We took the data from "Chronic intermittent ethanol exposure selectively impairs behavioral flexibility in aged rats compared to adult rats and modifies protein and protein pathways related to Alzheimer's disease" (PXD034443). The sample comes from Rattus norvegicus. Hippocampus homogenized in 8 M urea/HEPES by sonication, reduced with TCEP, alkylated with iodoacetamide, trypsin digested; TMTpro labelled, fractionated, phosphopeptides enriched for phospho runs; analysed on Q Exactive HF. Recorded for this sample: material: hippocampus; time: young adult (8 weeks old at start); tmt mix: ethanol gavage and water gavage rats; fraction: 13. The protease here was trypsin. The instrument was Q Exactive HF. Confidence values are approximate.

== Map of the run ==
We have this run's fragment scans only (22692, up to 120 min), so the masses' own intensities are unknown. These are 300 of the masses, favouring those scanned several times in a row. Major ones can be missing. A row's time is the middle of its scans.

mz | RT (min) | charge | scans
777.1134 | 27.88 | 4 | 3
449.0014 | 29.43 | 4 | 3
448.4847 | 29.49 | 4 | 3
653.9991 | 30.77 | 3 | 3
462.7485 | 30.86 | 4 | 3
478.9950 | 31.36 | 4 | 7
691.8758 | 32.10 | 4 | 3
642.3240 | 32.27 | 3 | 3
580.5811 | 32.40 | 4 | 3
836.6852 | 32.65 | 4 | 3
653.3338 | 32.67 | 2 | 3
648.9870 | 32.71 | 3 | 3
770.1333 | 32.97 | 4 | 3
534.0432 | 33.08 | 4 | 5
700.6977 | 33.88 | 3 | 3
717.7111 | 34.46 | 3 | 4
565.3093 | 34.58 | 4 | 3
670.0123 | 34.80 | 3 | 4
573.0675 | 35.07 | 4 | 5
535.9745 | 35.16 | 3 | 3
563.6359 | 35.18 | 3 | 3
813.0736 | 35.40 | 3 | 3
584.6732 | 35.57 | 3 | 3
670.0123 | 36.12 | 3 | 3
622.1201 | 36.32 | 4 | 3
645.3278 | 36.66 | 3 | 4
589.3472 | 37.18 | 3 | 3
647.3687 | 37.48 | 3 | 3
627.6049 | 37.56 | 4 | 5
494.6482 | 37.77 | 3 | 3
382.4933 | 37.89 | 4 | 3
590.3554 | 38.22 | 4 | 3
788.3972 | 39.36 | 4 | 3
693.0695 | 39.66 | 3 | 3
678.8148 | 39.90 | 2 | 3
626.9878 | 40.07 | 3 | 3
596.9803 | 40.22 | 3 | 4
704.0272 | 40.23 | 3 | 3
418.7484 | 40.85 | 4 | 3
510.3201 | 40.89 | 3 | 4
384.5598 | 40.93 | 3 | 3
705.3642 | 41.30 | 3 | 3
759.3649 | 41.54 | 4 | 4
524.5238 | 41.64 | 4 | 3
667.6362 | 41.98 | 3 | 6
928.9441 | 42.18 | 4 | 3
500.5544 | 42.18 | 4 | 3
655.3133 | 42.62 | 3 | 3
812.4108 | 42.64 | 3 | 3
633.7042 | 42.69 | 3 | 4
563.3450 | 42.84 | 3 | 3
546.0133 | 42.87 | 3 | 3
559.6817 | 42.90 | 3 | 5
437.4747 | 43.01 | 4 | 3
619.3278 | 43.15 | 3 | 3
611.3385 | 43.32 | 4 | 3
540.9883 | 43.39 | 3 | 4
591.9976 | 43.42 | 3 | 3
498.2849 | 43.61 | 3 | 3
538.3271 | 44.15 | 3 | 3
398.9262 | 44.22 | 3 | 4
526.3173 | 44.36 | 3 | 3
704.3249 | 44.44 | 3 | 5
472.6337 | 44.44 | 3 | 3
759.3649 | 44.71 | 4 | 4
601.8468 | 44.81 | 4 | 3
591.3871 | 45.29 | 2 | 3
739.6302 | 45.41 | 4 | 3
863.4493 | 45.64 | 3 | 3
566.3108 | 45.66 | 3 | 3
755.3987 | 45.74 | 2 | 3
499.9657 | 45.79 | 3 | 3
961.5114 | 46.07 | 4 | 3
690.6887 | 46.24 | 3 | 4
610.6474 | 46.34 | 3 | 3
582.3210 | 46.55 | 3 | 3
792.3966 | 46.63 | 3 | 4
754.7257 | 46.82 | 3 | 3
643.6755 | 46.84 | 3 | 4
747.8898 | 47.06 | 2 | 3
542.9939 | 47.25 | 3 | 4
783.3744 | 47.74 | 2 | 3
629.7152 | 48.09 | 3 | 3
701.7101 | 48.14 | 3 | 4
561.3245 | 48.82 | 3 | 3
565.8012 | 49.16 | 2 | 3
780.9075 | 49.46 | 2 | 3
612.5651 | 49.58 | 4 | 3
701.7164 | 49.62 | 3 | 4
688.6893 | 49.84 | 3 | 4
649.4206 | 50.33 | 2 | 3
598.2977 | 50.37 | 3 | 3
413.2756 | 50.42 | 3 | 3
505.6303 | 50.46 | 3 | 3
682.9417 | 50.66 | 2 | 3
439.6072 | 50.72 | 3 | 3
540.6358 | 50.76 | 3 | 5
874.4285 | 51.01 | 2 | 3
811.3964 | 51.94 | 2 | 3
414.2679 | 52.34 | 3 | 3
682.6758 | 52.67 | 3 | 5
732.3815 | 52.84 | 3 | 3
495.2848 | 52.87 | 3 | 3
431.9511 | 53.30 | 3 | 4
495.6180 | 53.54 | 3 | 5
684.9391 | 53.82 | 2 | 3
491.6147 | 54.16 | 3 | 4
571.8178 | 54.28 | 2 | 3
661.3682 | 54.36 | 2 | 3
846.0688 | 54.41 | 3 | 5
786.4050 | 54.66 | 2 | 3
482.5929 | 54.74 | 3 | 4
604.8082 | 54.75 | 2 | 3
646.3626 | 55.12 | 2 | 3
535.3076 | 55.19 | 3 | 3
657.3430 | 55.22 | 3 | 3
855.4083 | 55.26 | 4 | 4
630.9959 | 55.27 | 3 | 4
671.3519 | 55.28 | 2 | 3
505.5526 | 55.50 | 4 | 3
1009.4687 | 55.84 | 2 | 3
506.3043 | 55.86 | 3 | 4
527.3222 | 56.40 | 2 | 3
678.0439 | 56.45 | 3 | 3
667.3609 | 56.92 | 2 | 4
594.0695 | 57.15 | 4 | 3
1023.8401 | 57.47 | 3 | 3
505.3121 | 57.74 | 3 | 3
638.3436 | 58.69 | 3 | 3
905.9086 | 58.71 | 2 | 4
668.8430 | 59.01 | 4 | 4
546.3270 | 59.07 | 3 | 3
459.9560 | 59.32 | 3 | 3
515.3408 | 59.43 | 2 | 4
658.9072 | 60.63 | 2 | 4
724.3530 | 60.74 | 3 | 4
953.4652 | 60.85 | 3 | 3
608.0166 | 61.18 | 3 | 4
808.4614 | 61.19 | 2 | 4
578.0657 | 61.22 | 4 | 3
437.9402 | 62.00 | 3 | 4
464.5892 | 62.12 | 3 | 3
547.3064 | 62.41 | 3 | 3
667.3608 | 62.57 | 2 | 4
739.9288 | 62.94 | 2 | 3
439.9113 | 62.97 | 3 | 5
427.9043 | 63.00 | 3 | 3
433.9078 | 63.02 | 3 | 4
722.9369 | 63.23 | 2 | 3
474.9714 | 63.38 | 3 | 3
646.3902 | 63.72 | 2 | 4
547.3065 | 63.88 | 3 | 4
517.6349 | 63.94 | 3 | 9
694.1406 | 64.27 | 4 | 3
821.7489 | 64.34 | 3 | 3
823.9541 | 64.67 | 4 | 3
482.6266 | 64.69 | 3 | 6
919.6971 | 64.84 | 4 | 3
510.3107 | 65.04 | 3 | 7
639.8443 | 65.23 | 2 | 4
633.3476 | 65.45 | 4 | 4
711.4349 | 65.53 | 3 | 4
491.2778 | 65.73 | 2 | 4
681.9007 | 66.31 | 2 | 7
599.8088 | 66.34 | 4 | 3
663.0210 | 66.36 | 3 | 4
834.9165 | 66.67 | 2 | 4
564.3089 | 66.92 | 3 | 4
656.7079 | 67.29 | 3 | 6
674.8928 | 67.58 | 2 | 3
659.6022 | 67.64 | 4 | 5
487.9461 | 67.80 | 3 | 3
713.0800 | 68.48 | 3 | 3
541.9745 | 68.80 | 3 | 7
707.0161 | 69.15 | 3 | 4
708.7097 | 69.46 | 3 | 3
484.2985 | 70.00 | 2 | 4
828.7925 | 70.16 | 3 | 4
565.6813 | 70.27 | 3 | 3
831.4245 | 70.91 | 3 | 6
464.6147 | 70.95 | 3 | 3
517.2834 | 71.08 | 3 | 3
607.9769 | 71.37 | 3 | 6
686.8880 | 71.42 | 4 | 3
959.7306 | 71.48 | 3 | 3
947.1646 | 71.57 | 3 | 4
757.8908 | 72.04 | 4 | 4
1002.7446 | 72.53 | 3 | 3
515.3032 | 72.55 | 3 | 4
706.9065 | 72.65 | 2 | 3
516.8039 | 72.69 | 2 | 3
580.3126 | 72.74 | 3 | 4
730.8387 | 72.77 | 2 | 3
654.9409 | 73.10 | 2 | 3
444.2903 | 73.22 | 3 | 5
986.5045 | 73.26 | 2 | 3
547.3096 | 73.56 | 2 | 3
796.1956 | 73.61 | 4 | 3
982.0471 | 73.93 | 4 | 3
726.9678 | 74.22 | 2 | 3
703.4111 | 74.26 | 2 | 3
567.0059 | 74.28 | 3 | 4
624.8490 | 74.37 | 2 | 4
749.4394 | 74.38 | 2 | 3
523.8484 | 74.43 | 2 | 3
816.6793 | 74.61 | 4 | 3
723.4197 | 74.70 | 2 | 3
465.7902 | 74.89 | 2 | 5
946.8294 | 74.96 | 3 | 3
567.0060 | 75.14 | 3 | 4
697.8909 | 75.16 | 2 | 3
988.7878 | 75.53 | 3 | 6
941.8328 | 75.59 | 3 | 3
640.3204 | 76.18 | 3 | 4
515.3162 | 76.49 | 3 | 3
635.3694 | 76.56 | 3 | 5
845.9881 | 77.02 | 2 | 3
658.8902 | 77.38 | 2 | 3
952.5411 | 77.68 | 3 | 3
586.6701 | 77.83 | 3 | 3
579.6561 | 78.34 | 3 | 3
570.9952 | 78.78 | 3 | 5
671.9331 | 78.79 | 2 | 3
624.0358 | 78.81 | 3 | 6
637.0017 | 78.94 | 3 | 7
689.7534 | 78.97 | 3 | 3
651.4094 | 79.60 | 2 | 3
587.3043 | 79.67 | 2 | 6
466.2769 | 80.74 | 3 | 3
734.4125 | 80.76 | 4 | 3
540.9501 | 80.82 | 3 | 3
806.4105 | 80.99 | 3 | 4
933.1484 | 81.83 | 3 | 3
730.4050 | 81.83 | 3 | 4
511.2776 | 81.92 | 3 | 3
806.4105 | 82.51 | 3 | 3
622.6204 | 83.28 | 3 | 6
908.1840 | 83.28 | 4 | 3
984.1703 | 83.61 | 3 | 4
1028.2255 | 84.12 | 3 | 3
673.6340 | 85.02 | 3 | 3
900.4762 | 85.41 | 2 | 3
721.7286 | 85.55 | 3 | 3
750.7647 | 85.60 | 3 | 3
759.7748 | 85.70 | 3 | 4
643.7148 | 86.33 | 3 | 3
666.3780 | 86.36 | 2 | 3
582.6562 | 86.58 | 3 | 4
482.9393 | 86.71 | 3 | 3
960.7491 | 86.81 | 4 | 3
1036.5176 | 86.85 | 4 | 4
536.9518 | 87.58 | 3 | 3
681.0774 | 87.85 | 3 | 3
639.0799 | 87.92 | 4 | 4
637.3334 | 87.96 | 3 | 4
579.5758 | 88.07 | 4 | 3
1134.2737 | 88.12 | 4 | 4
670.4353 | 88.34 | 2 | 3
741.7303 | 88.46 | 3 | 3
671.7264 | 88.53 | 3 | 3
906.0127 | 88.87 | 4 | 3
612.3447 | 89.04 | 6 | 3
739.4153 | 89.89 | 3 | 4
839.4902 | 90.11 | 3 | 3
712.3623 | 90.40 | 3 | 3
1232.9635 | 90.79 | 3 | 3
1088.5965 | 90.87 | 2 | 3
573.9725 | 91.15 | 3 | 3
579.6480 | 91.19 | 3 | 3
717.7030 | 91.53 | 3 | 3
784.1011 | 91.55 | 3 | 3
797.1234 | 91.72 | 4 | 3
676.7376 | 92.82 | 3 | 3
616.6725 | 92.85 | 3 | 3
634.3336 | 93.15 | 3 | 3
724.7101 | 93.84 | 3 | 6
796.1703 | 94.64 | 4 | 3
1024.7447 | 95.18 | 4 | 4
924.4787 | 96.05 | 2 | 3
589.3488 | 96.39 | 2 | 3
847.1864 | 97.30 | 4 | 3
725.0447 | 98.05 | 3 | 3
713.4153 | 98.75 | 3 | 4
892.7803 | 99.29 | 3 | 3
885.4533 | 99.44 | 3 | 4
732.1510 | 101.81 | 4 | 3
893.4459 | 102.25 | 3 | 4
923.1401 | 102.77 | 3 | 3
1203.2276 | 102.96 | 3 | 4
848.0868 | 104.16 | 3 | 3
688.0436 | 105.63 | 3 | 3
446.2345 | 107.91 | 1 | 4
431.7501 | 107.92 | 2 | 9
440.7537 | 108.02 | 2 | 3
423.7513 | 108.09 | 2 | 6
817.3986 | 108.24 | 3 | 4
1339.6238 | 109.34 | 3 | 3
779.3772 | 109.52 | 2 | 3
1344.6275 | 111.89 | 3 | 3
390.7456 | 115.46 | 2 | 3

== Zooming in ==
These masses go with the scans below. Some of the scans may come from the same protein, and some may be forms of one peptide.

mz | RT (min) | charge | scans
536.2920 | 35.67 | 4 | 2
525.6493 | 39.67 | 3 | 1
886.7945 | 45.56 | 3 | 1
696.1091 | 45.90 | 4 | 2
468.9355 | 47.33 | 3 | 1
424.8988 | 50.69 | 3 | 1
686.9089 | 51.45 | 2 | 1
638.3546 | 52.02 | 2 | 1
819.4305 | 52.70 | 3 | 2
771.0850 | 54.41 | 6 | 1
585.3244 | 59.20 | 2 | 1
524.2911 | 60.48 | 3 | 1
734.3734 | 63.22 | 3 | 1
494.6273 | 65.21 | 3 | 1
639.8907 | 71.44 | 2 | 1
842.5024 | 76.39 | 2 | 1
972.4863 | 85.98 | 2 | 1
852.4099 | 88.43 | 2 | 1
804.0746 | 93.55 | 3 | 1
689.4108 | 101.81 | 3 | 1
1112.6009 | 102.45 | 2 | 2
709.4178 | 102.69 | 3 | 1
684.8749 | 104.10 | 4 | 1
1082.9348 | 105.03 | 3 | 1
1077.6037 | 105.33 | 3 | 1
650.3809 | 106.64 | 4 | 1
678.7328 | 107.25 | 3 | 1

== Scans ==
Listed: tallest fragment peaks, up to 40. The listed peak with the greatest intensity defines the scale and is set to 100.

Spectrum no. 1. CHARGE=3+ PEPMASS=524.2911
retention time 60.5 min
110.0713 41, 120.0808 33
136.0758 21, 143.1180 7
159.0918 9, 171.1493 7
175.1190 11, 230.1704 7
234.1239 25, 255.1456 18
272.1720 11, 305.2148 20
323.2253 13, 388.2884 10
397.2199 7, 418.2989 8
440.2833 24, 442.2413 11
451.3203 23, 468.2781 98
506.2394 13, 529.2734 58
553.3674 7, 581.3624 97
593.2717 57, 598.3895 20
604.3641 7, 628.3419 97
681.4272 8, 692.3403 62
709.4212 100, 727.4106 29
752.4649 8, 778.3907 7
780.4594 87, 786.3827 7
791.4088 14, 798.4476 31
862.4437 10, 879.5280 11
Possible identities:
* [+304.2071]-YLQAVVSSM[+15.9949]PR (confident)
Peak labels: b3 at 709.4212, b1 at 468.2781, y6-CH4SO at 628.3419, b2 at 581.3624, b4 at 780.4594, y6 at 692.3403, y5-CH4SO at 529.2734, y5 at 593.2717, y8-CH4SO at 798.4476, y7-CH4SO at 727.4106, a1 at 440.2833, imm Y at 136.0758, intact tag at 305.2148, y2-NH3 at 255.1456, y7 at 791.4088, y4 at 506.2394, y4-CH4SO at 442.2413, b5 at 879.5280, y2 at 272.1720, y1 at 175.1190, y8 at 862.4437, a4 at 752.4649, a3 at 681.4272, a2 at 553.3674

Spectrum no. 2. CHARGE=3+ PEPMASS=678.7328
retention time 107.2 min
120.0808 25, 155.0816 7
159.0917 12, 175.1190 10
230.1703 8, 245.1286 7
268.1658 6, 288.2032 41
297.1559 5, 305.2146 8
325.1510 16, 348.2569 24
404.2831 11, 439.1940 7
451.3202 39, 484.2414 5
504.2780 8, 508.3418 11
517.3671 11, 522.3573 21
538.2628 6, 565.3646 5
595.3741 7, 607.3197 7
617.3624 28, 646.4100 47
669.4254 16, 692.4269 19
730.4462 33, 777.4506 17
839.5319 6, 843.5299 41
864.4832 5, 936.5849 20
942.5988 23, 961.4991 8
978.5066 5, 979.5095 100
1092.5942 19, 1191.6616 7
Possible identities:
* [+304.2071]-VLEMSDIVLLITDIR (confident)
Peak labels: b6 at 979.5095, b3 at 646.4100, y2 at 288.2032, y7 at 843.5299, y6 at 730.4462, y5 at 617.3624, y8 at 942.5988, b7 at 1092.5942, b4 at 777.4506, b1 at 404.2831, b2 at 517.3671, y1 at 175.1190, y4 at 504.2780, intact tag at 305.2146, b6-H2O at 961.4991, b8 at 1191.6616, b5 at 864.4832

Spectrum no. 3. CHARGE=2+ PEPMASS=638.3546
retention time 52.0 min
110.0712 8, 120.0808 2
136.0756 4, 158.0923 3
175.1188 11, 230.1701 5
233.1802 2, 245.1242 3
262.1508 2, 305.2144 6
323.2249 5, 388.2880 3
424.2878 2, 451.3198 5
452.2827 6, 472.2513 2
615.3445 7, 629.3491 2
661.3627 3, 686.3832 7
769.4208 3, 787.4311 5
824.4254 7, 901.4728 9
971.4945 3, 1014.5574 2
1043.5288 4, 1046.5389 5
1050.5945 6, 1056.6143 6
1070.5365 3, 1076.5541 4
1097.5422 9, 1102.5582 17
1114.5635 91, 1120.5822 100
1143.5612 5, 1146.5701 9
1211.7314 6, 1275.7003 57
Possible identities:
* [+304.2071]-FYATNLSR (confident)
Peak labels: prec at 1275.7003, y1 at 175.1188, b5 at 901.4728, y7 at 824.4254, b2 at 615.3445, b3 at 686.3832, intact tag at 305.2144, b1 at 452.2827, b4 at 787.4311, imm Y at 136.0756, y1-NH3 at 158.0923, y6 at 661.3627, y2-NH3 at 245.1242, b4-H2O at 769.4208, prec-H2O^2+ at 629.3491, y4-NH3 at 472.2513, imm F at 120.0808, a1 at 424.2878, b6 at 1014.5574, y2 at 262.1508

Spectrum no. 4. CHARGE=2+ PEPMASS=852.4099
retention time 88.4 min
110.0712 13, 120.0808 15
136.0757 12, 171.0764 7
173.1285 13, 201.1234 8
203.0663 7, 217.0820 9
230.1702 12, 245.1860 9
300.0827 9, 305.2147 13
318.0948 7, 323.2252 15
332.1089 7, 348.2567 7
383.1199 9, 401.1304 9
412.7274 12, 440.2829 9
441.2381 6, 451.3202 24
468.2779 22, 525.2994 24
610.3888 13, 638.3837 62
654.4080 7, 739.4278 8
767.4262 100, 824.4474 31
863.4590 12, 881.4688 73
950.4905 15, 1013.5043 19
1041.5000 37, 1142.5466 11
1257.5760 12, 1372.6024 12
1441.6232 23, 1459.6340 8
Possible identities:
* [+304.2071]-YGLEGGC[+57.0215]TDDSLL (confident)
Peak labels: b4 at 767.4262, b6 at 881.4688, b3 at 638.3837, b7 at 1041.5000, b5 at 824.4474, b2 at 525.2994, b11-H2O at 1441.6232, b1 at 468.2779, a7 at 1013.5043, a3 at 610.3888, intact tag at 305.2147, internal SL-CO at 173.1285, b10 at 1372.6024, b9 at 1257.5760, imm Y at 136.0757, b6-H2O at 863.4590, b8 at 1142.5466, y2 at 245.1860, internal DDS-H2O at 300.0827, a1 at 440.2829, internal TD at 217.0820, a4 at 739.4278, b11 at 1459.6340, internal SL at 201.1234, internal DS at 203.0663, internal TDD at 332.1089, internal DDS at 318.0948

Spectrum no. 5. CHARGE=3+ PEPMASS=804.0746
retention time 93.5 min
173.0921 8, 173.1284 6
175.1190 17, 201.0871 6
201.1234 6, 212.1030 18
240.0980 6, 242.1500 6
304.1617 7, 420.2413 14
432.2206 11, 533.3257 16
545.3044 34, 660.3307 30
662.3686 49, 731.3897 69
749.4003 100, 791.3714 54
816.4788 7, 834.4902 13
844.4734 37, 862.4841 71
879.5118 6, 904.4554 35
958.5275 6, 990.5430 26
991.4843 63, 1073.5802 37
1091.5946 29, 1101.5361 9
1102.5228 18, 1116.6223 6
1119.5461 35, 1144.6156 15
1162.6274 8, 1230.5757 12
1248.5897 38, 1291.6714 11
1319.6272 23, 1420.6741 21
Possible identities:
* [+304.2071]-DLESLQTAEQSLMDLQER (confident)
Peak labels: b4 at 749.4003, b5 at 862.4841, b4-H2O at 731.3897, y8 at 991.4843, y6 at 791.3714, b3 at 662.3686, y10 at 1248.5897, b7-H2O at 1073.5802, b5-H2O at 844.4734, y7 at 904.4554, y9 at 1119.5461, y4 at 545.3044, y5 at 660.3307, b7 at 1091.5946, b6 at 990.5430, y11 at 1319.6272, y12 at 1420.6741, y9-NH3 at 1102.5228, y1 at 175.1190, b2 at 533.3257, b8-H2O at 1144.6156, b1 at 420.2413, a5 at 834.4902, y10-H2O at 1230.5757, b9 at 1291.6714, y3 at 432.2206, y9-H2O at 1101.5361, internal TA at 173.0921, b8 at 1162.6274, y2 at 304.1617, internal SL-CO at 173.1284, internal LQ at 242.1500, internal SL at 201.1234, internal AE at 201.0871

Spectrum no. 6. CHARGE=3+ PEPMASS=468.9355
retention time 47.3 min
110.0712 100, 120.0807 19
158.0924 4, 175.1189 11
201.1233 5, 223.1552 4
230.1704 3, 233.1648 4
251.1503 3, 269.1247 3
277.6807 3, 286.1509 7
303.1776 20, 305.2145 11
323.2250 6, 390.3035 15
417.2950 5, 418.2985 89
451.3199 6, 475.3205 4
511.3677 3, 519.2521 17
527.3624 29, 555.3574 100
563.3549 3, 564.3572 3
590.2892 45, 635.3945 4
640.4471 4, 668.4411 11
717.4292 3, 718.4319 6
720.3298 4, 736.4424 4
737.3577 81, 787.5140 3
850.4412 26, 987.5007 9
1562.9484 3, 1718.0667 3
Possible identities:
* [+304.2071]-LHLFASEQR (confident)
Peak labels: imm H at 110.0712, b2 at 555.3574, b1 at 418.2985, y6 at 737.3577, y5 at 590.2892, a2 at 527.3624, y7 at 850.4412, y2 at 303.1776, imm F at 120.0807, y4 at 519.2521, a1 at 390.3035, b3 at 668.4411, y1 at 175.1189, intact tag at 305.2145, y8 at 987.5007, y2-NH3 at 286.1509, a3 at 640.4471, y1-NH3 at 158.0924, y6-NH3 at 720.3298, internal HL-CO at 223.1552, internal HL at 251.1503

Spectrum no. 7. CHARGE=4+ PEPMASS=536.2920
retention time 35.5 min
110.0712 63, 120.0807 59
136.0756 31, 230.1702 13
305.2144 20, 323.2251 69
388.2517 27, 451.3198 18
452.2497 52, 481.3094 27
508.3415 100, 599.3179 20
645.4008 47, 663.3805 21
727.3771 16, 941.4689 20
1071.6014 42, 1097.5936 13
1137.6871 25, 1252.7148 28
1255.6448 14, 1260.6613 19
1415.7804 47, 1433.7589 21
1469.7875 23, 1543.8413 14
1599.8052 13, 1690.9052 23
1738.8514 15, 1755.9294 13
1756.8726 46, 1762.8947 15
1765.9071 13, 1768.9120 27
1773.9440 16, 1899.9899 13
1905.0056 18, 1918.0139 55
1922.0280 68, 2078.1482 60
Possible identities: unassigned

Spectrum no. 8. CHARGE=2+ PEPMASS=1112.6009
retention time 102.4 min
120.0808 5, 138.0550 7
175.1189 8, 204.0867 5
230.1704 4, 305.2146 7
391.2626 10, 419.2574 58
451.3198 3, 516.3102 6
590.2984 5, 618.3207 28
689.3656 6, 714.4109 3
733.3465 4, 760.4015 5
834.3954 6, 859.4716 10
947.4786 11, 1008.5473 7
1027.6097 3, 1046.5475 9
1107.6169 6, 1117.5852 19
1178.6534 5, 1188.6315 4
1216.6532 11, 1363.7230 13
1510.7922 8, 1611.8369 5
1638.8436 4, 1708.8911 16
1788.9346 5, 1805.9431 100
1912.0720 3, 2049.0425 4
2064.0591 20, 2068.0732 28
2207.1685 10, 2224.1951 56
Possible identities:
* [+304.2071]-NPPTFFVAVLTDINSER (confident)
Peak labels: y16 at 1805.9431, b1 at 419.2574, prec at 2224.1951, y5 at 618.3207, y10 at 1117.5852, y15 at 1708.8911, y12 at 1363.7230, y8 at 947.4786, y11 at 1216.6532, a1 at 391.2626, y9 at 1046.5475, y13 at 1510.7922, y1 at 175.1189, intact tag at 305.2146, b6 at 1008.5473, b2 at 516.3102, y7 at 834.3954, internal PPTFFV at 689.3656, b7 at 1107.6169, b8 at 1178.6534, y14 at 1611.8369, internal PPTFF at 590.2984, imm F at 120.0808, y6 at 733.3465, b4 at 714.4109

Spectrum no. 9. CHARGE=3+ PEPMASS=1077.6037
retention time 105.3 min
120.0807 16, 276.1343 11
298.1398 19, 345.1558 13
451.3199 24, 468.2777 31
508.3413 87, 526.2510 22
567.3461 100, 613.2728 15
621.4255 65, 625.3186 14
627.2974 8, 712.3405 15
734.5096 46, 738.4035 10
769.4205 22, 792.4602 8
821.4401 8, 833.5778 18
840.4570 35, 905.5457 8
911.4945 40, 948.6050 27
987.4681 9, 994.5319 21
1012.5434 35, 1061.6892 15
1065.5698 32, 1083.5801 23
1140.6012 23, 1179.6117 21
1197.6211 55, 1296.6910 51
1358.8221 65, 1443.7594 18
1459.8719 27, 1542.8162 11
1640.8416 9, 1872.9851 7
Possible identities:
* [+304.2071]-YVW[+15.9949]AATAGGVFQSITPAEIDVIIGK[+304.2071] (probable)
Peak labels: b2 at 567.3461, y2 at 508.3413, y10 at 1358.8221, y3 at 621.4255, b9 at 1197.6211, b10 at 1296.6910, y4 at 734.5096, b5 at 911.4945, b6 at 1012.5434, b4 at 840.4570, b7-H2O at 1065.5698, b1 at 468.2777, y11 at 1459.8719, y6 at 948.6050, y1 at 451.3199, b8 at 1140.6012, b7 at 1083.5801, b3 at 769.4205, internal PAEID at 526.2510, b6-H2O at 994.5319, b9-H2O at 1179.6117, internal PAE at 298.1398, y5 at 833.5778, b11 at 1443.7594, imm F at 120.0807, y7 at 1061.6892, internal PAEIDV at 625.3186, internal W[+15.9949]AA at 345.1558, internal FQ at 276.1343, b13-H2O at 1640.8416, b15 at 1872.9851

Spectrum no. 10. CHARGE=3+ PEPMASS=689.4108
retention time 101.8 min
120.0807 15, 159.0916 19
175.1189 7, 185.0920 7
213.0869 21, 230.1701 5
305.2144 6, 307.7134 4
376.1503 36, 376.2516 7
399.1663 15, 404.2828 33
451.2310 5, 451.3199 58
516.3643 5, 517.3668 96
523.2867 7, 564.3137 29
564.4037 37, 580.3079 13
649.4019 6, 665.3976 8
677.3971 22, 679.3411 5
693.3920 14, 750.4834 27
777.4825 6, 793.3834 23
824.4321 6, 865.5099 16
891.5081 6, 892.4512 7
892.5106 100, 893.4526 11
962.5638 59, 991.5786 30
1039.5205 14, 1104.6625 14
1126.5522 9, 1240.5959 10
Possible identities:
* [+304.2071]-VIPYDVLPDWLK[+304.2071] (confident)
Peak labels: b5 at 892.5106, b2 at 517.3668, y5 at 962.5638, y1 at 451.3199, y2 at 564.4037, internal PYD at 376.1503, b1 at 404.2828, b6 at 991.5786, y3 at 750.4834, internal PD at 213.0869, imm W at 159.0916, y4 at 865.5099, internal PDW at 399.1663, b7 at 1104.6625, internal PD-CO at 185.0920, b4 at 777.4825, intact tag at 305.2144

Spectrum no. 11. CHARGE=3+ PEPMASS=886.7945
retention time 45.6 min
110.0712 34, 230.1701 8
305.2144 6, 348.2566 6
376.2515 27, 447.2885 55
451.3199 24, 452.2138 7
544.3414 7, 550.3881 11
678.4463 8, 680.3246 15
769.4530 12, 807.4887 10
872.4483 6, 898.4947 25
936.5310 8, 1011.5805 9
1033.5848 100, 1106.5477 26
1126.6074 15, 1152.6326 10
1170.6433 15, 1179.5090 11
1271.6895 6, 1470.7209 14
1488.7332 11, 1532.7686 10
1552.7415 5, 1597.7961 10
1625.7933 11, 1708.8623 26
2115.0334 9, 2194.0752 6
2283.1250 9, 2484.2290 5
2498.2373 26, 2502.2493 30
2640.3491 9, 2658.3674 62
Possible identities:
* [+304.2071]-AAPPQELDC[+57.0215]TTHPEEQVK[+304.2071] (confident)
Peak labels: y6 at 1033.5848, prec at 2658.3674, b2 at 447.2885, imm H at 110.0712, b1 at 376.2515, y16^2+ at 1106.5477, b6 at 898.4947, y1 at 451.3199, b8 at 1126.6074, internal PPQELD at 680.3246, y7 at 1170.6433, b11-H2O at 1470.7209, b5 at 769.4530, b12 at 1625.7933, y2 at 550.3881, b11 at 1488.7332, y7-H2O at 1152.6326, y10 at 1532.7686, a12 at 1597.7961, y4 at 807.4887, y15 at 2115.0334, y17 at 2283.1250, b7 at 1011.5805, y3 at 678.4463, y5 at 936.5310, b3 at 544.3414, internal PPQE at 452.2138, intact tag at 305.2144, y8 at 1271.6895, a1 at 348.2566, y16-H2O at 2194.0752

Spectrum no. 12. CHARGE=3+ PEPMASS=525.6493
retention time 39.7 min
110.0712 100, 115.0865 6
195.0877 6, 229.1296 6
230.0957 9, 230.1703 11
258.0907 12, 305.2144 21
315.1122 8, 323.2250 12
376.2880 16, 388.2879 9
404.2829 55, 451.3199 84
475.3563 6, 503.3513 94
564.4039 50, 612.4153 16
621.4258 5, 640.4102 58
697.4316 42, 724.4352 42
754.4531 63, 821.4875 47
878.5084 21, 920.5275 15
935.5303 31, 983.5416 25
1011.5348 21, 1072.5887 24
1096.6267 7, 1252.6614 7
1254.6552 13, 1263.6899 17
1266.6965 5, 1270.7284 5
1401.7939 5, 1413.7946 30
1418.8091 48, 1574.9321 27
Possible identities:
* [+304.2071]-VVHGGPC[+57.0215]LK[+304.2071] (confident)
Peak labels: imm H at 110.0712, b2 at 503.3513, y1 at 451.3199, b5 at 754.4531, b3 at 640.4102, b1 at 404.2829, y2 at 564.4039, y4 at 821.4875, y3 at 724.4352, b4 at 697.4316, y6 at 935.5303, prec at 1574.9321, a7 at 983.5416, y7 at 1072.5887, y5 at 878.5084, b7 at 1011.5348, intact tag at 305.2144, a3 at 612.4153, a1 at 376.2880, internal PC[+57.0215] at 258.0907, internal PC[+57.0215]-CO at 230.0957, internal GPC[+57.0215] at 315.1122, internal HG at 195.0877, a2 at 475.3563

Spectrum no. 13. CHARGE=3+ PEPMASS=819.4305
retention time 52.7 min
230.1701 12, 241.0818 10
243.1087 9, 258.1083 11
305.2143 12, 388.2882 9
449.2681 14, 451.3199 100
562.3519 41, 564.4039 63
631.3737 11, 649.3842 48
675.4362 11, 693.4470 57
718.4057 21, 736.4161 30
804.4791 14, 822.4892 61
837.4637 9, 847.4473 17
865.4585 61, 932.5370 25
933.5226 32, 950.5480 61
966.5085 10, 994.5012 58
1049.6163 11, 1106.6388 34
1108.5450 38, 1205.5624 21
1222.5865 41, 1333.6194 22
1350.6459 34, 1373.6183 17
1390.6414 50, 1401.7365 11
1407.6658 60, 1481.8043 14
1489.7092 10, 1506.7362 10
Possible identities:
* [+304.2071]-GSLSSEENNQGVQEELK[+304.2071] (confident)
Peak labels: y1 at 451.3199, y2 at 564.4039, y4 at 822.4892, y5 at 950.5480, b6 at 865.4585, b11 at 1407.6658, b7 at 994.5012, y3 at 693.4470, b11-NH3 at 1390.6414, b4 at 649.3842, b3 at 562.3519, b9 at 1222.5865, b8 at 1108.5450, y7 at 1106.6388, b10 at 1350.6459, y5-NH3 at 933.5226, b5 at 736.4161, y5-H2O at 932.5370, b10-NH3 at 1333.6194, b5-H2O at 718.4057, b9-NH3 at 1205.5624, b6-H2O at 847.4473, b2 at 449.2681, y4-H2O at 804.4791, intact tag at 305.2143, b4-H2O at 631.3737, y3-H2O at 675.4362, internal QE at 258.1083, y6 at 1049.6163, a7 at 966.5085, b12-NH3 at 1489.7092, b12 at 1506.7362, a6 at 837.4637, internal NQ at 243.1087

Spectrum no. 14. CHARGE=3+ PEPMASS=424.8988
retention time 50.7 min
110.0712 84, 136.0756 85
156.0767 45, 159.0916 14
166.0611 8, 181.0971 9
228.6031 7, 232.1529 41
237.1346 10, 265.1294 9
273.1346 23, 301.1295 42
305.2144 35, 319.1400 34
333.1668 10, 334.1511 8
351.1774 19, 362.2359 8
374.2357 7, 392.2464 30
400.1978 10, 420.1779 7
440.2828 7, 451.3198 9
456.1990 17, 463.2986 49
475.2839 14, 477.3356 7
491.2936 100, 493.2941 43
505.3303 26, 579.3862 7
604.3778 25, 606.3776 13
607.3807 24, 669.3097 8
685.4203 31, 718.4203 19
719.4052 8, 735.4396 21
Possible identities:
* [+304.2071]-WLNVHYH (confident)
Peak labels: b1 at 491.2936, imm Y at 136.0756, imm H at 110.0712, a1 at 463.2986, y1 at 156.0767, y2-H2O at 301.1295, intact tag at 305.2144, y2 at 319.1400, b2 at 604.3778, internal NVH at 351.1774, b3 at 718.4203, y3 at 456.1990, imm W at 159.0916, internal VH at 237.1346, internal VHY at 400.1978, y5 at 669.3097, y3^2+ at 228.6031

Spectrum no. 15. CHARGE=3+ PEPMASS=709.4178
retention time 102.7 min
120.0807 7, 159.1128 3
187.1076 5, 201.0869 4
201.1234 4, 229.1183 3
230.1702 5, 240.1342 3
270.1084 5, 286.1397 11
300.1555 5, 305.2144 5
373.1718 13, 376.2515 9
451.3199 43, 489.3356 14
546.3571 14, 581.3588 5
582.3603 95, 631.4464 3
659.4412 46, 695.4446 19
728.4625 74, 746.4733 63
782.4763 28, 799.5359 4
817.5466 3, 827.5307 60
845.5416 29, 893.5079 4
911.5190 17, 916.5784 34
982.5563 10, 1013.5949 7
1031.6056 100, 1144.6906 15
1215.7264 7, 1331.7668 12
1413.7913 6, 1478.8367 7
Possible identities:
* [+304.2071]-AIGLSVADLAESIMK[+304.2071] (confident)
Peak labels: b8 at 1031.6056, y2 at 582.3603, b5-H2O at 728.4625, b5 at 746.4733, b6-H2O at 827.5307, b4 at 659.4412, y1 at 451.3199, b7 at 916.5784, b6 at 845.5416, y4 at 782.4763, y3 at 695.4446, y5 at 911.5190, b9 at 1144.6906, b3 at 546.3571, b2 at 489.3356, internal SVAD at 373.1718, internal VAD at 286.1397, y6 at 982.5563, b1 at 376.2515, b10 at 1215.7264, b8-H2O at 1013.5949, b12-H2O at 1413.7913, internal ADL at 300.1555, internal SV at 187.1076, intact tag at 305.2144, y5-H2O at 893.5079, internal AE at 201.0869, internal LS at 201.1234, a6 at 817.5466, internal DL at 229.1183, a4 at 631.4464, internal SV-CO at 159.1128

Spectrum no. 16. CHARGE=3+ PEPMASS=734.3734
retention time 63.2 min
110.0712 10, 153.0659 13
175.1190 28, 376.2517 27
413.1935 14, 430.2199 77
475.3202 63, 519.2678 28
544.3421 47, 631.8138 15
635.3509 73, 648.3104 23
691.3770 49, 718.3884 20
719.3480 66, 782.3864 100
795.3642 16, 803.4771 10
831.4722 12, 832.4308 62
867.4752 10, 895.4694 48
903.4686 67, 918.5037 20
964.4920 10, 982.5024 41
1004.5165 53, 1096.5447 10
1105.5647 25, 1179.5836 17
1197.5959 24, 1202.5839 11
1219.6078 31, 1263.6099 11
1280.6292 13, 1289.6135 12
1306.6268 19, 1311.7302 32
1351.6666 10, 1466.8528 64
Possible identities: no peptide assigned

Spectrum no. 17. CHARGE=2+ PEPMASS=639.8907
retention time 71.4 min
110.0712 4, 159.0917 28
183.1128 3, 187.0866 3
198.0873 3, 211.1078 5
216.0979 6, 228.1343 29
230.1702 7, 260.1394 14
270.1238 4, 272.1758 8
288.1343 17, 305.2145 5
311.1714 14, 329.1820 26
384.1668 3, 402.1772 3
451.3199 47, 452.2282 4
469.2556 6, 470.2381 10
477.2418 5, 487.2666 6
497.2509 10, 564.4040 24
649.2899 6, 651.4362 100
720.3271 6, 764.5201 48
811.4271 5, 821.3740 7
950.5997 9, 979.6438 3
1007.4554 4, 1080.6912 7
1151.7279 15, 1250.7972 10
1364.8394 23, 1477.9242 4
Possible identities:
* LNTWISLK[+304.2071] (confident)
Peak labels: y3 at 651.4362, y4 at 764.5201, y1 at 451.3199, b2 at 228.1343, imm W at 159.0917, b3 at 329.1820, y2 at 564.4040, internal TW at 288.1343, b3-H2O at 311.1714, internal TW-CO at 260.1394, b4-H2O at 497.2509, y5 at 950.5997, internal NT at 216.0979, b7-NH3 at 811.4271, intact tag at 305.2145, b2-NH3 at 211.1078, internal TW-H2O at 270.1238, internal NTW-H2O at 384.1668, internal NT-H2O at 198.0873, internal NTW at 402.1772

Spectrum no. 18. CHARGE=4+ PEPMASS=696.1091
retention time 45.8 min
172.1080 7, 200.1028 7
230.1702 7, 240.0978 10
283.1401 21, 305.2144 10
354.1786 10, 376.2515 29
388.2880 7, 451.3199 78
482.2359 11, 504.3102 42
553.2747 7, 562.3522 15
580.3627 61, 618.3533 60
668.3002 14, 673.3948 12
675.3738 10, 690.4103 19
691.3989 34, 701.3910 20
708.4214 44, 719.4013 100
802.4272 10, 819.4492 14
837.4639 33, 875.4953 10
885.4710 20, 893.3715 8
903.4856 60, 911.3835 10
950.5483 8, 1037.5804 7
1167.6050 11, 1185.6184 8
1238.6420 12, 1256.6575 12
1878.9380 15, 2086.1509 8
Possible identities:
* [+304.2071]-AQNTPSPGQAQADSSSLEQEK[+304.2071] (confident)
Peak labels: b4 at 719.4013, y1 at 451.3199, y2 at 580.3627, b3 at 618.3533, b6 at 903.4856, y3 at 708.4214, b2 at 504.3102, y3-NH3 at 691.3989, y4 at 837.4639, b1 at 376.2515, internal PGQ at 283.1401, b6-H2O at 885.4710, b4-H2O at 701.3910, y3-H2O at 690.4103, y2-H2O at 562.3522, y15 at 1878.9380, y4-H2O at 819.4492, b10-H2O at 1238.6420, b10 at 1256.6575, internal PGQAQ at 482.2359, b9-H2O at 1167.6050, internal PGQA at 354.1786, intact tag at 305.2144, a6 at 875.4953, y5 at 950.5483, b9 at 1185.6184, internal QA-CO at 172.1080, y6 at 1037.5804, internal PGQAQA at 553.2747, internal QA at 200.1028

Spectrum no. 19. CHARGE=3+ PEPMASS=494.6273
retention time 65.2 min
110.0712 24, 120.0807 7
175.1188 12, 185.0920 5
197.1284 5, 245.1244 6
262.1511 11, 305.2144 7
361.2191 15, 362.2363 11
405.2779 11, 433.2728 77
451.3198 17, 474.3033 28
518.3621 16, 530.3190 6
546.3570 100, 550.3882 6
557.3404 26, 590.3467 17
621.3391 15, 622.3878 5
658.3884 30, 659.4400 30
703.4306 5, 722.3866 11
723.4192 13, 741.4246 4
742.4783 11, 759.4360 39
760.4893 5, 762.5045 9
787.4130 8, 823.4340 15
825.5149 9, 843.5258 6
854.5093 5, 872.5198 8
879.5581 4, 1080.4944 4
Possible identities:
* [+304.2071]-GAILTTM[+15.9949]LVSR (confident)
Peak labels: b3 at 546.3570, b2 at 433.2728, y7-CH4SO at 759.4360, y6-CH4SO at 658.3884, b4 at 659.4400, y4 at 474.3033, y5-CH4SO at 557.3404, a3 at 518.3621, y7 at 823.4340, y3 at 361.2191, y5 at 621.3391, y1 at 175.1188, y6 at 722.3866, a2 at 405.2779, b5-H2O at 742.4783, b1 at 362.2363, y2 at 262.1511, y8-CH4SO at 872.5198, intact tag at 305.2144, b6-H2O at 843.5258, y2-NH3 at 245.1244, b5 at 760.4893

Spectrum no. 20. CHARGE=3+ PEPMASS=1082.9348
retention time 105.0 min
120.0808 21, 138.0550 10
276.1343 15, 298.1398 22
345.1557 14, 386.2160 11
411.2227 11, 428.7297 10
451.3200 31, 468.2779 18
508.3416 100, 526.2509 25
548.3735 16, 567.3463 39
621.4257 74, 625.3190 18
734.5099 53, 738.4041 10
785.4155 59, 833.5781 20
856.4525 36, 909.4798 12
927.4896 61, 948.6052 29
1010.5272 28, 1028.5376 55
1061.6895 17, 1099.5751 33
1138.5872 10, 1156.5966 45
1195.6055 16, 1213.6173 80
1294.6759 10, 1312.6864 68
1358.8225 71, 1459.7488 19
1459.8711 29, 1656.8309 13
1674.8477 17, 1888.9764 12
Relative to scan 9, this peptide measures about 15.99 Da heavier. The peaks in common include scan 9's y2, y3, y4, y5, y6, y7, y10 and y11. Shifted by that mass: that scan's b3 to 785.4155, b4 to 856.4525, b5 to 927.4896, b6 to 1028.5376, b7 to 1099.5751.
Possible identities:
* [+304.2071]-YVW[+31.9898]AATAGGVFQSITPAEIDVIIGK[+304.2071] (probable)
Peak labels: y2 at 508.3416, b9 at 1213.6173, y3 at 621.4257, y10 at 1358.8225, b10 at 1312.6864, b5 at 927.4896, b3 at 785.4155, b6 at 1028.5376, y4 at 734.5099, b8 at 1156.5966, b2 at 567.3463, b4 at 856.4525, b7 at 1099.5751, y1 at 451.3200, y6 at 948.6052, y11 at 1459.8711, b6-H2O at 1010.5272, internal PAEID at 526.2509, internal PAE at 298.1398, imm F at 120.0808, y5 at 833.5781, b11 at 1459.7488, b1 at 468.2779, internal PAEIDV at 625.3190, y7 at 1061.6895, b13 at 1674.8477, b9-H2O at 1195.6055, internal FQ at 276.1343, b13-H2O at 1656.8309, b5-H2O at 909.4798, b15 at 1888.9764, internal PAEI at 411.2227, b8-H2O at 1138.5872, b10-H2O at 1294.6759

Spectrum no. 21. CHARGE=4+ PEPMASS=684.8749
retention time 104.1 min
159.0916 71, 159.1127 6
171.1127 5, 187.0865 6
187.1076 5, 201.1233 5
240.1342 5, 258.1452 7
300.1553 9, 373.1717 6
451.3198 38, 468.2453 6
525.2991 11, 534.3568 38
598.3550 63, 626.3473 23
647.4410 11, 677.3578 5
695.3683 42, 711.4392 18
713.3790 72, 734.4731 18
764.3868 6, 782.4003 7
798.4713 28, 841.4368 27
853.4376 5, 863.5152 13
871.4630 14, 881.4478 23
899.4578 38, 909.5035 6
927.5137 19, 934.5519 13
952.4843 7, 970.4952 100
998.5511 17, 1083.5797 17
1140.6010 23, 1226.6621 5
Possible identities:
* [+304.2071]-GYTSWAIGLSVADLAESIM[+15.9949]K[+304.2071] (confident)
Peak labels: b6 at 970.4952, b4 at 713.3790, imm W at 159.0916, y2 at 598.3550, b4-H2O at 695.3683, y1 at 451.3198, b5 at 899.4578, y2-CH4SO at 534.3568, y4 at 798.4713, b5-H2O at 881.4478, b8 at 1140.6010, b3 at 626.3473, y5 at 927.5137, y4-CH4SO at 734.4731, y3 at 711.4392, y6 at 998.5511, b7 at 1083.5797, a5 at 871.4630, y5-CH4SO at 863.5152, y6-CH4SO at 934.5519, b2 at 525.2991, y3-CH4SO at 647.4410, internal ADL at 300.1553, internal GLS at 258.1452, b6-H2O at 952.4843, internal SVAD at 373.1717, internal SV-CO at 159.1127, y5-H2O at 909.5035, internal GLS-H2O at 240.1342, y8 at 1226.6621, internal IG at 171.1127, internal SV at 187.1076, internal LS at 201.1233

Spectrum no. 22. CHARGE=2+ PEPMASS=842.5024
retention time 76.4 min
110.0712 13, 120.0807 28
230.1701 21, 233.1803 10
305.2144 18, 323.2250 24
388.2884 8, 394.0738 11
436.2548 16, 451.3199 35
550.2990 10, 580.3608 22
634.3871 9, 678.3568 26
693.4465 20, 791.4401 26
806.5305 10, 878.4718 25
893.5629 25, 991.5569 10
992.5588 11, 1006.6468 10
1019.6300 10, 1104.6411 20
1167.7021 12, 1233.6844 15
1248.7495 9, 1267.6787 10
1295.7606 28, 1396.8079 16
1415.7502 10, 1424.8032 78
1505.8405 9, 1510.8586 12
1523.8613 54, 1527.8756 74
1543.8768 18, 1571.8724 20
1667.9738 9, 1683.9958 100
Possible identities:
* [+304.2071]-MNQLSLLEK[+304.2071] (confident)
Peak labels: prec at 1683.9958, y1 at 451.3199, b3 at 678.3568, b4 at 791.4401, b5 at 878.4718, y5 at 893.5629, y2 at 580.3608, y3 at 693.4465, b7 at 1104.6411, intact tag at 305.2144, b1 at 436.2548, b8 at 1233.6844, b6 13C at 992.5588, y6 at 1006.6468, b2 at 550.2990, y4 at 806.5305, b6 at 991.5569, y8 at 1248.7495

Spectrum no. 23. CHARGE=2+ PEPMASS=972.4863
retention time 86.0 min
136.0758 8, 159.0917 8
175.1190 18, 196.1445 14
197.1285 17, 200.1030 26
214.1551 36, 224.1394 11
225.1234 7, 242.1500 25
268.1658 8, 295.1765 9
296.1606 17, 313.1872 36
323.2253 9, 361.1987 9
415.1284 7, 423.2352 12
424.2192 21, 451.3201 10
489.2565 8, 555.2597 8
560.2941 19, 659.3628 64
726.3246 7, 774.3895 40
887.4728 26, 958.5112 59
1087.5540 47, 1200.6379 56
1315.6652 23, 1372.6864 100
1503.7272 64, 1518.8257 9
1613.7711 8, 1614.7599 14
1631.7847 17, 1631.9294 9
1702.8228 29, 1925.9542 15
Possible identities:
* QLAQMGDLEAIDVAQWR (confident)
Peak labels: y12 at 1372.6864, y5 at 659.3628, y13 at 1503.7272, y8 at 958.5112, y10 at 1200.6379, y9 at 1087.5540, y6 at 774.3895, b3 at 313.1872, a2 at 214.1551, y15 at 1702.8228, y7 at 887.4728, internal AQ at 200.1030, b2 at 242.1500, y11 at 1315.6652, b4-NH3 at 424.2192, y4 at 560.2941, y1 at 175.1190, b3-NH3 at 296.1606, y14 at 1631.7847, y14-NH3 at 1614.7599, b4-H2O at 423.2352, b2-H2O at 224.1394, b3-H2O at 295.1765, y2 at 361.1987, b5-NH3 at 555.2597, y3 at 489.2565, y14-H2O at 1613.7711, imm W at 159.0917, b7-H2O at 726.3246, b2-NH3 at 225.1234

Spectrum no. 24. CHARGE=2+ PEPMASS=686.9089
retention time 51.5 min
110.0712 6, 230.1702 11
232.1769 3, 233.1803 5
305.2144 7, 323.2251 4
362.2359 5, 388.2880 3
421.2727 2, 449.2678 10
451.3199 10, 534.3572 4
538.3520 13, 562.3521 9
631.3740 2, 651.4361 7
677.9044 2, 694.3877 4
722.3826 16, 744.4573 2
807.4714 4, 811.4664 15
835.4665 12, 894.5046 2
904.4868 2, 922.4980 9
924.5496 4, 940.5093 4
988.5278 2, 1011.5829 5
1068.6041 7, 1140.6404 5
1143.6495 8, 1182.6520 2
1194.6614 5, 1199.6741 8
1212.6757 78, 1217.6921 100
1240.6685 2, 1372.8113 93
Possible identities:
* [+304.2071]-GSIC[+57.0215]LSK[+304.2071] (confident)
Peak labels: prec at 1372.8113, b4 at 722.3826, y4 at 811.4664, y2 at 538.3520, b5 at 835.4665, b2 at 449.2678, y1 at 451.3199, b3 at 562.3521, b6 at 922.4980, y3 at 651.4361, intact tag at 305.2144, b1 at 362.2359, y6 at 1011.5829, y5 at 924.5496, a3 at 534.3572, a5 at 807.4714, a4 at 694.3877, a2 at 421.2727, prec-H2O^2+ at 677.9044, a6 at 894.5046, b6-H2O at 904.4868

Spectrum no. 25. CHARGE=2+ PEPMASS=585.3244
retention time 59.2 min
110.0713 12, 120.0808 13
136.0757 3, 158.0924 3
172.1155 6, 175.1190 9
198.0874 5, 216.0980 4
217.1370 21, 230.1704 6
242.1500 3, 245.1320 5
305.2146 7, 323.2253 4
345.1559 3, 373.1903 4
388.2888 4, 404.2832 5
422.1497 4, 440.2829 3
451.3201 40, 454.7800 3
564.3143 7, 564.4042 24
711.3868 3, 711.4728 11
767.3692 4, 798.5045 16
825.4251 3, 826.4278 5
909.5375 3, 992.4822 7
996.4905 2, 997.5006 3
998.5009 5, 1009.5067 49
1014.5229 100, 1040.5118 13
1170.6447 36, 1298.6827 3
Possible identities:
* [+304.2071]-VC[+57.0215]FNLGR (probable)
Peak labels: imm F at 120.0808, y1 at 175.1190, b2 at 564.3143, intact tag at 305.2146, b1 at 404.2832, y1-NH3 at 158.0924, b3 at 711.3868, b4 at 825.4251

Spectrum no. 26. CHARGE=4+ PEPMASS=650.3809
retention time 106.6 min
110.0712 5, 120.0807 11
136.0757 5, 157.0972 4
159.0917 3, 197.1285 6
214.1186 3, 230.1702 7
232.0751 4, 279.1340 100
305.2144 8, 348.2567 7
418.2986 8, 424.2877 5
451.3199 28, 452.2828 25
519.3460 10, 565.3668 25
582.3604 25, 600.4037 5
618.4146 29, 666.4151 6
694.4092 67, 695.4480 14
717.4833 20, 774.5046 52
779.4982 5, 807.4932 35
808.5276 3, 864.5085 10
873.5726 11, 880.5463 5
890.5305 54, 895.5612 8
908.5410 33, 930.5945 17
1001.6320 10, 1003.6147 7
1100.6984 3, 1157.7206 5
Possible identities:
* [+304.2071]-ITVVGVGAVGMAC[+57.0215]AISILMK[+304.2071] (confident)
Peak labels: b5 at 774.5046, b3 at 618.4146, y1 at 451.3199, y2 at 582.3604, b4 at 717.4833, b7 at 930.5945, y3 at 695.4480, b6 at 873.5726, b2 at 519.3460, b8 at 1001.6320, intact tag at 305.2144, y5 at 895.5612, b1 at 418.2986, b3-H2O at 600.4037, b10 at 1157.7206, internal GVG at 214.1186, b9 at 1100.6984, y4 at 808.5276

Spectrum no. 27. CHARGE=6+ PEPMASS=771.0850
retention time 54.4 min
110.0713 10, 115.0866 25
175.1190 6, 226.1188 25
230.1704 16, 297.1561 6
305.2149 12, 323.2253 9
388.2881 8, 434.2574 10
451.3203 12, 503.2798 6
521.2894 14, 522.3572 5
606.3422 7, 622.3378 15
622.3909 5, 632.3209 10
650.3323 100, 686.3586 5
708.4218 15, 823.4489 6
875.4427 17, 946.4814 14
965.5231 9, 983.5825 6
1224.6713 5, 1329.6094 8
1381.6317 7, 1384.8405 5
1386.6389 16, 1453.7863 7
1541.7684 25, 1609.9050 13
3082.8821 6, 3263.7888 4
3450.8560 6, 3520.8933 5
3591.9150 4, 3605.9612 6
Possible identities: unidentified

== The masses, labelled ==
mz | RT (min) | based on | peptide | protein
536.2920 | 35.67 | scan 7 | unassigned | -
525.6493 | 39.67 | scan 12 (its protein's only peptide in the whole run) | [+304.2071]-VVHGGPC[+57.0215]LK[+304.2071] | Klk6 (rests on one peptide)
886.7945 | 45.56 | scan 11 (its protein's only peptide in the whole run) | [+304.2071]-AAPPQELDC[+57.0215]TTHPEEQVK[+304.2071] | Regulator of steroidogenic factor-1 (Q9JIK3) (rests on one peptide)
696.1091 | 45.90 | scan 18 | [+304.2071]-AQNTPSPGQAQADSSSLEQEK[+304.2071] | Sbf1
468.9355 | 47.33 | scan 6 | [+304.2071]-LHLFASEQR | Dnajc13
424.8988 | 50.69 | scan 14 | [+304.2071]-WLNVHYH | Camk2g
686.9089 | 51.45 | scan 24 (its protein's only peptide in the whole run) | [+304.2071]-GSIC[+57.0215]LSK[+304.2071] | Cert1 (rests on one peptide)
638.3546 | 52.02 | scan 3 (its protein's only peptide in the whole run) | [+304.2071]-FYATNLSR | Kcnq2 (rests on one peptide)
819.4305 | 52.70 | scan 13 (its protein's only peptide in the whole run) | [+304.2071]-GSLSSEENNQGVQEELK[+304.2071] | Myrip (rests on one peptide)
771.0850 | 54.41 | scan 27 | unassigned | -
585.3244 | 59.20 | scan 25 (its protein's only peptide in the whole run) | [+304.2071]-VC[+57.0215]FNLGR | Dmwd (rests on one peptide)
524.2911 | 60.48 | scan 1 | [+304.2071]-YLQAVVSSM[+15.9949]PR | Sbf1
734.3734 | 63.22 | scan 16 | unassigned | -
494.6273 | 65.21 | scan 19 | [+304.2071]-GAILTTM[+15.9949]LVSR | Camk2g
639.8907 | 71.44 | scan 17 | LNTWISLK[+304.2071] | Paics
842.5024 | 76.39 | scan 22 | [+304.2071]-MNQLSLLEK[+304.2071] | Ehbp1
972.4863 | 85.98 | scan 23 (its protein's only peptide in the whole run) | QLAQMGDLEAIDVAQWR | Adprh (rests on one peptide)
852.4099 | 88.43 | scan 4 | [+304.2071]-YGLEGGC[+57.0215]TDDSLL | Adipor1
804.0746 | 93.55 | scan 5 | [+304.2071]-DLESLQTAEQSLMDLQER | Stim2
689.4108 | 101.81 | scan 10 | [+304.2071]-VIPYDVLPDWLK[+304.2071] | Adipor1
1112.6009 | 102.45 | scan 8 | [+304.2071]-NPPTFFVAVLTDINSER | Sbf1
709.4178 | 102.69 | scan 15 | [+304.2071]-AIGLSVADLAESIMK[+304.2071] | Ldha
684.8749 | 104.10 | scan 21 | [+304.2071]-GYTSWAIGLSVADLAESIM[+15.9949]K[+304.2071] | Ldha
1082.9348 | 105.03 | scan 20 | [+304.2071]-YVW[+31.9898]AATAGGVFQSITPAEIDVIIGK[+304.2071] | Pfn2
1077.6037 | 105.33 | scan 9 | [+304.2071]-YVW[+15.9949]AATAGGVFQSITPAEIDVIIGK[+304.2071] | Pfn2
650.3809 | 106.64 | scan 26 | [+304.2071]-ITVVGVGAVGMAC[+57.0215]AISILMK[+304.2071] | Ldha
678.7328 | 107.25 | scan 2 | [+304.2071]-VLEMSDIVLLITDIR | Gnl1

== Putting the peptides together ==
- Scans 1, 8 and 18: 3 peptides of SET binding factor 1 (Sbf1, M0RAP5). These scans cover residues 61-77 and 1223-1254 of its 1893 residues.
- Scans 4 and 10: 2 peptides of Adiponectin receptor 1 (Adipor1, Q6P746). These scans cover residues 94-105 and 363-375 of its 375 residues.
- Scans 14 and 19: 2 peptides of Calcium/calmodulin-dependent protein kinase type II subunit gamma (Camk2g, P11730). These scans cover residues 302-312 and 511-517 of its 527 residues.
- Scans 15, 21 and 26: 3 peptides of L-lactate dehydrogenase A chain (Ldha, P04642). These scans cover residues 23-42 and 246-265 of its 332 residues.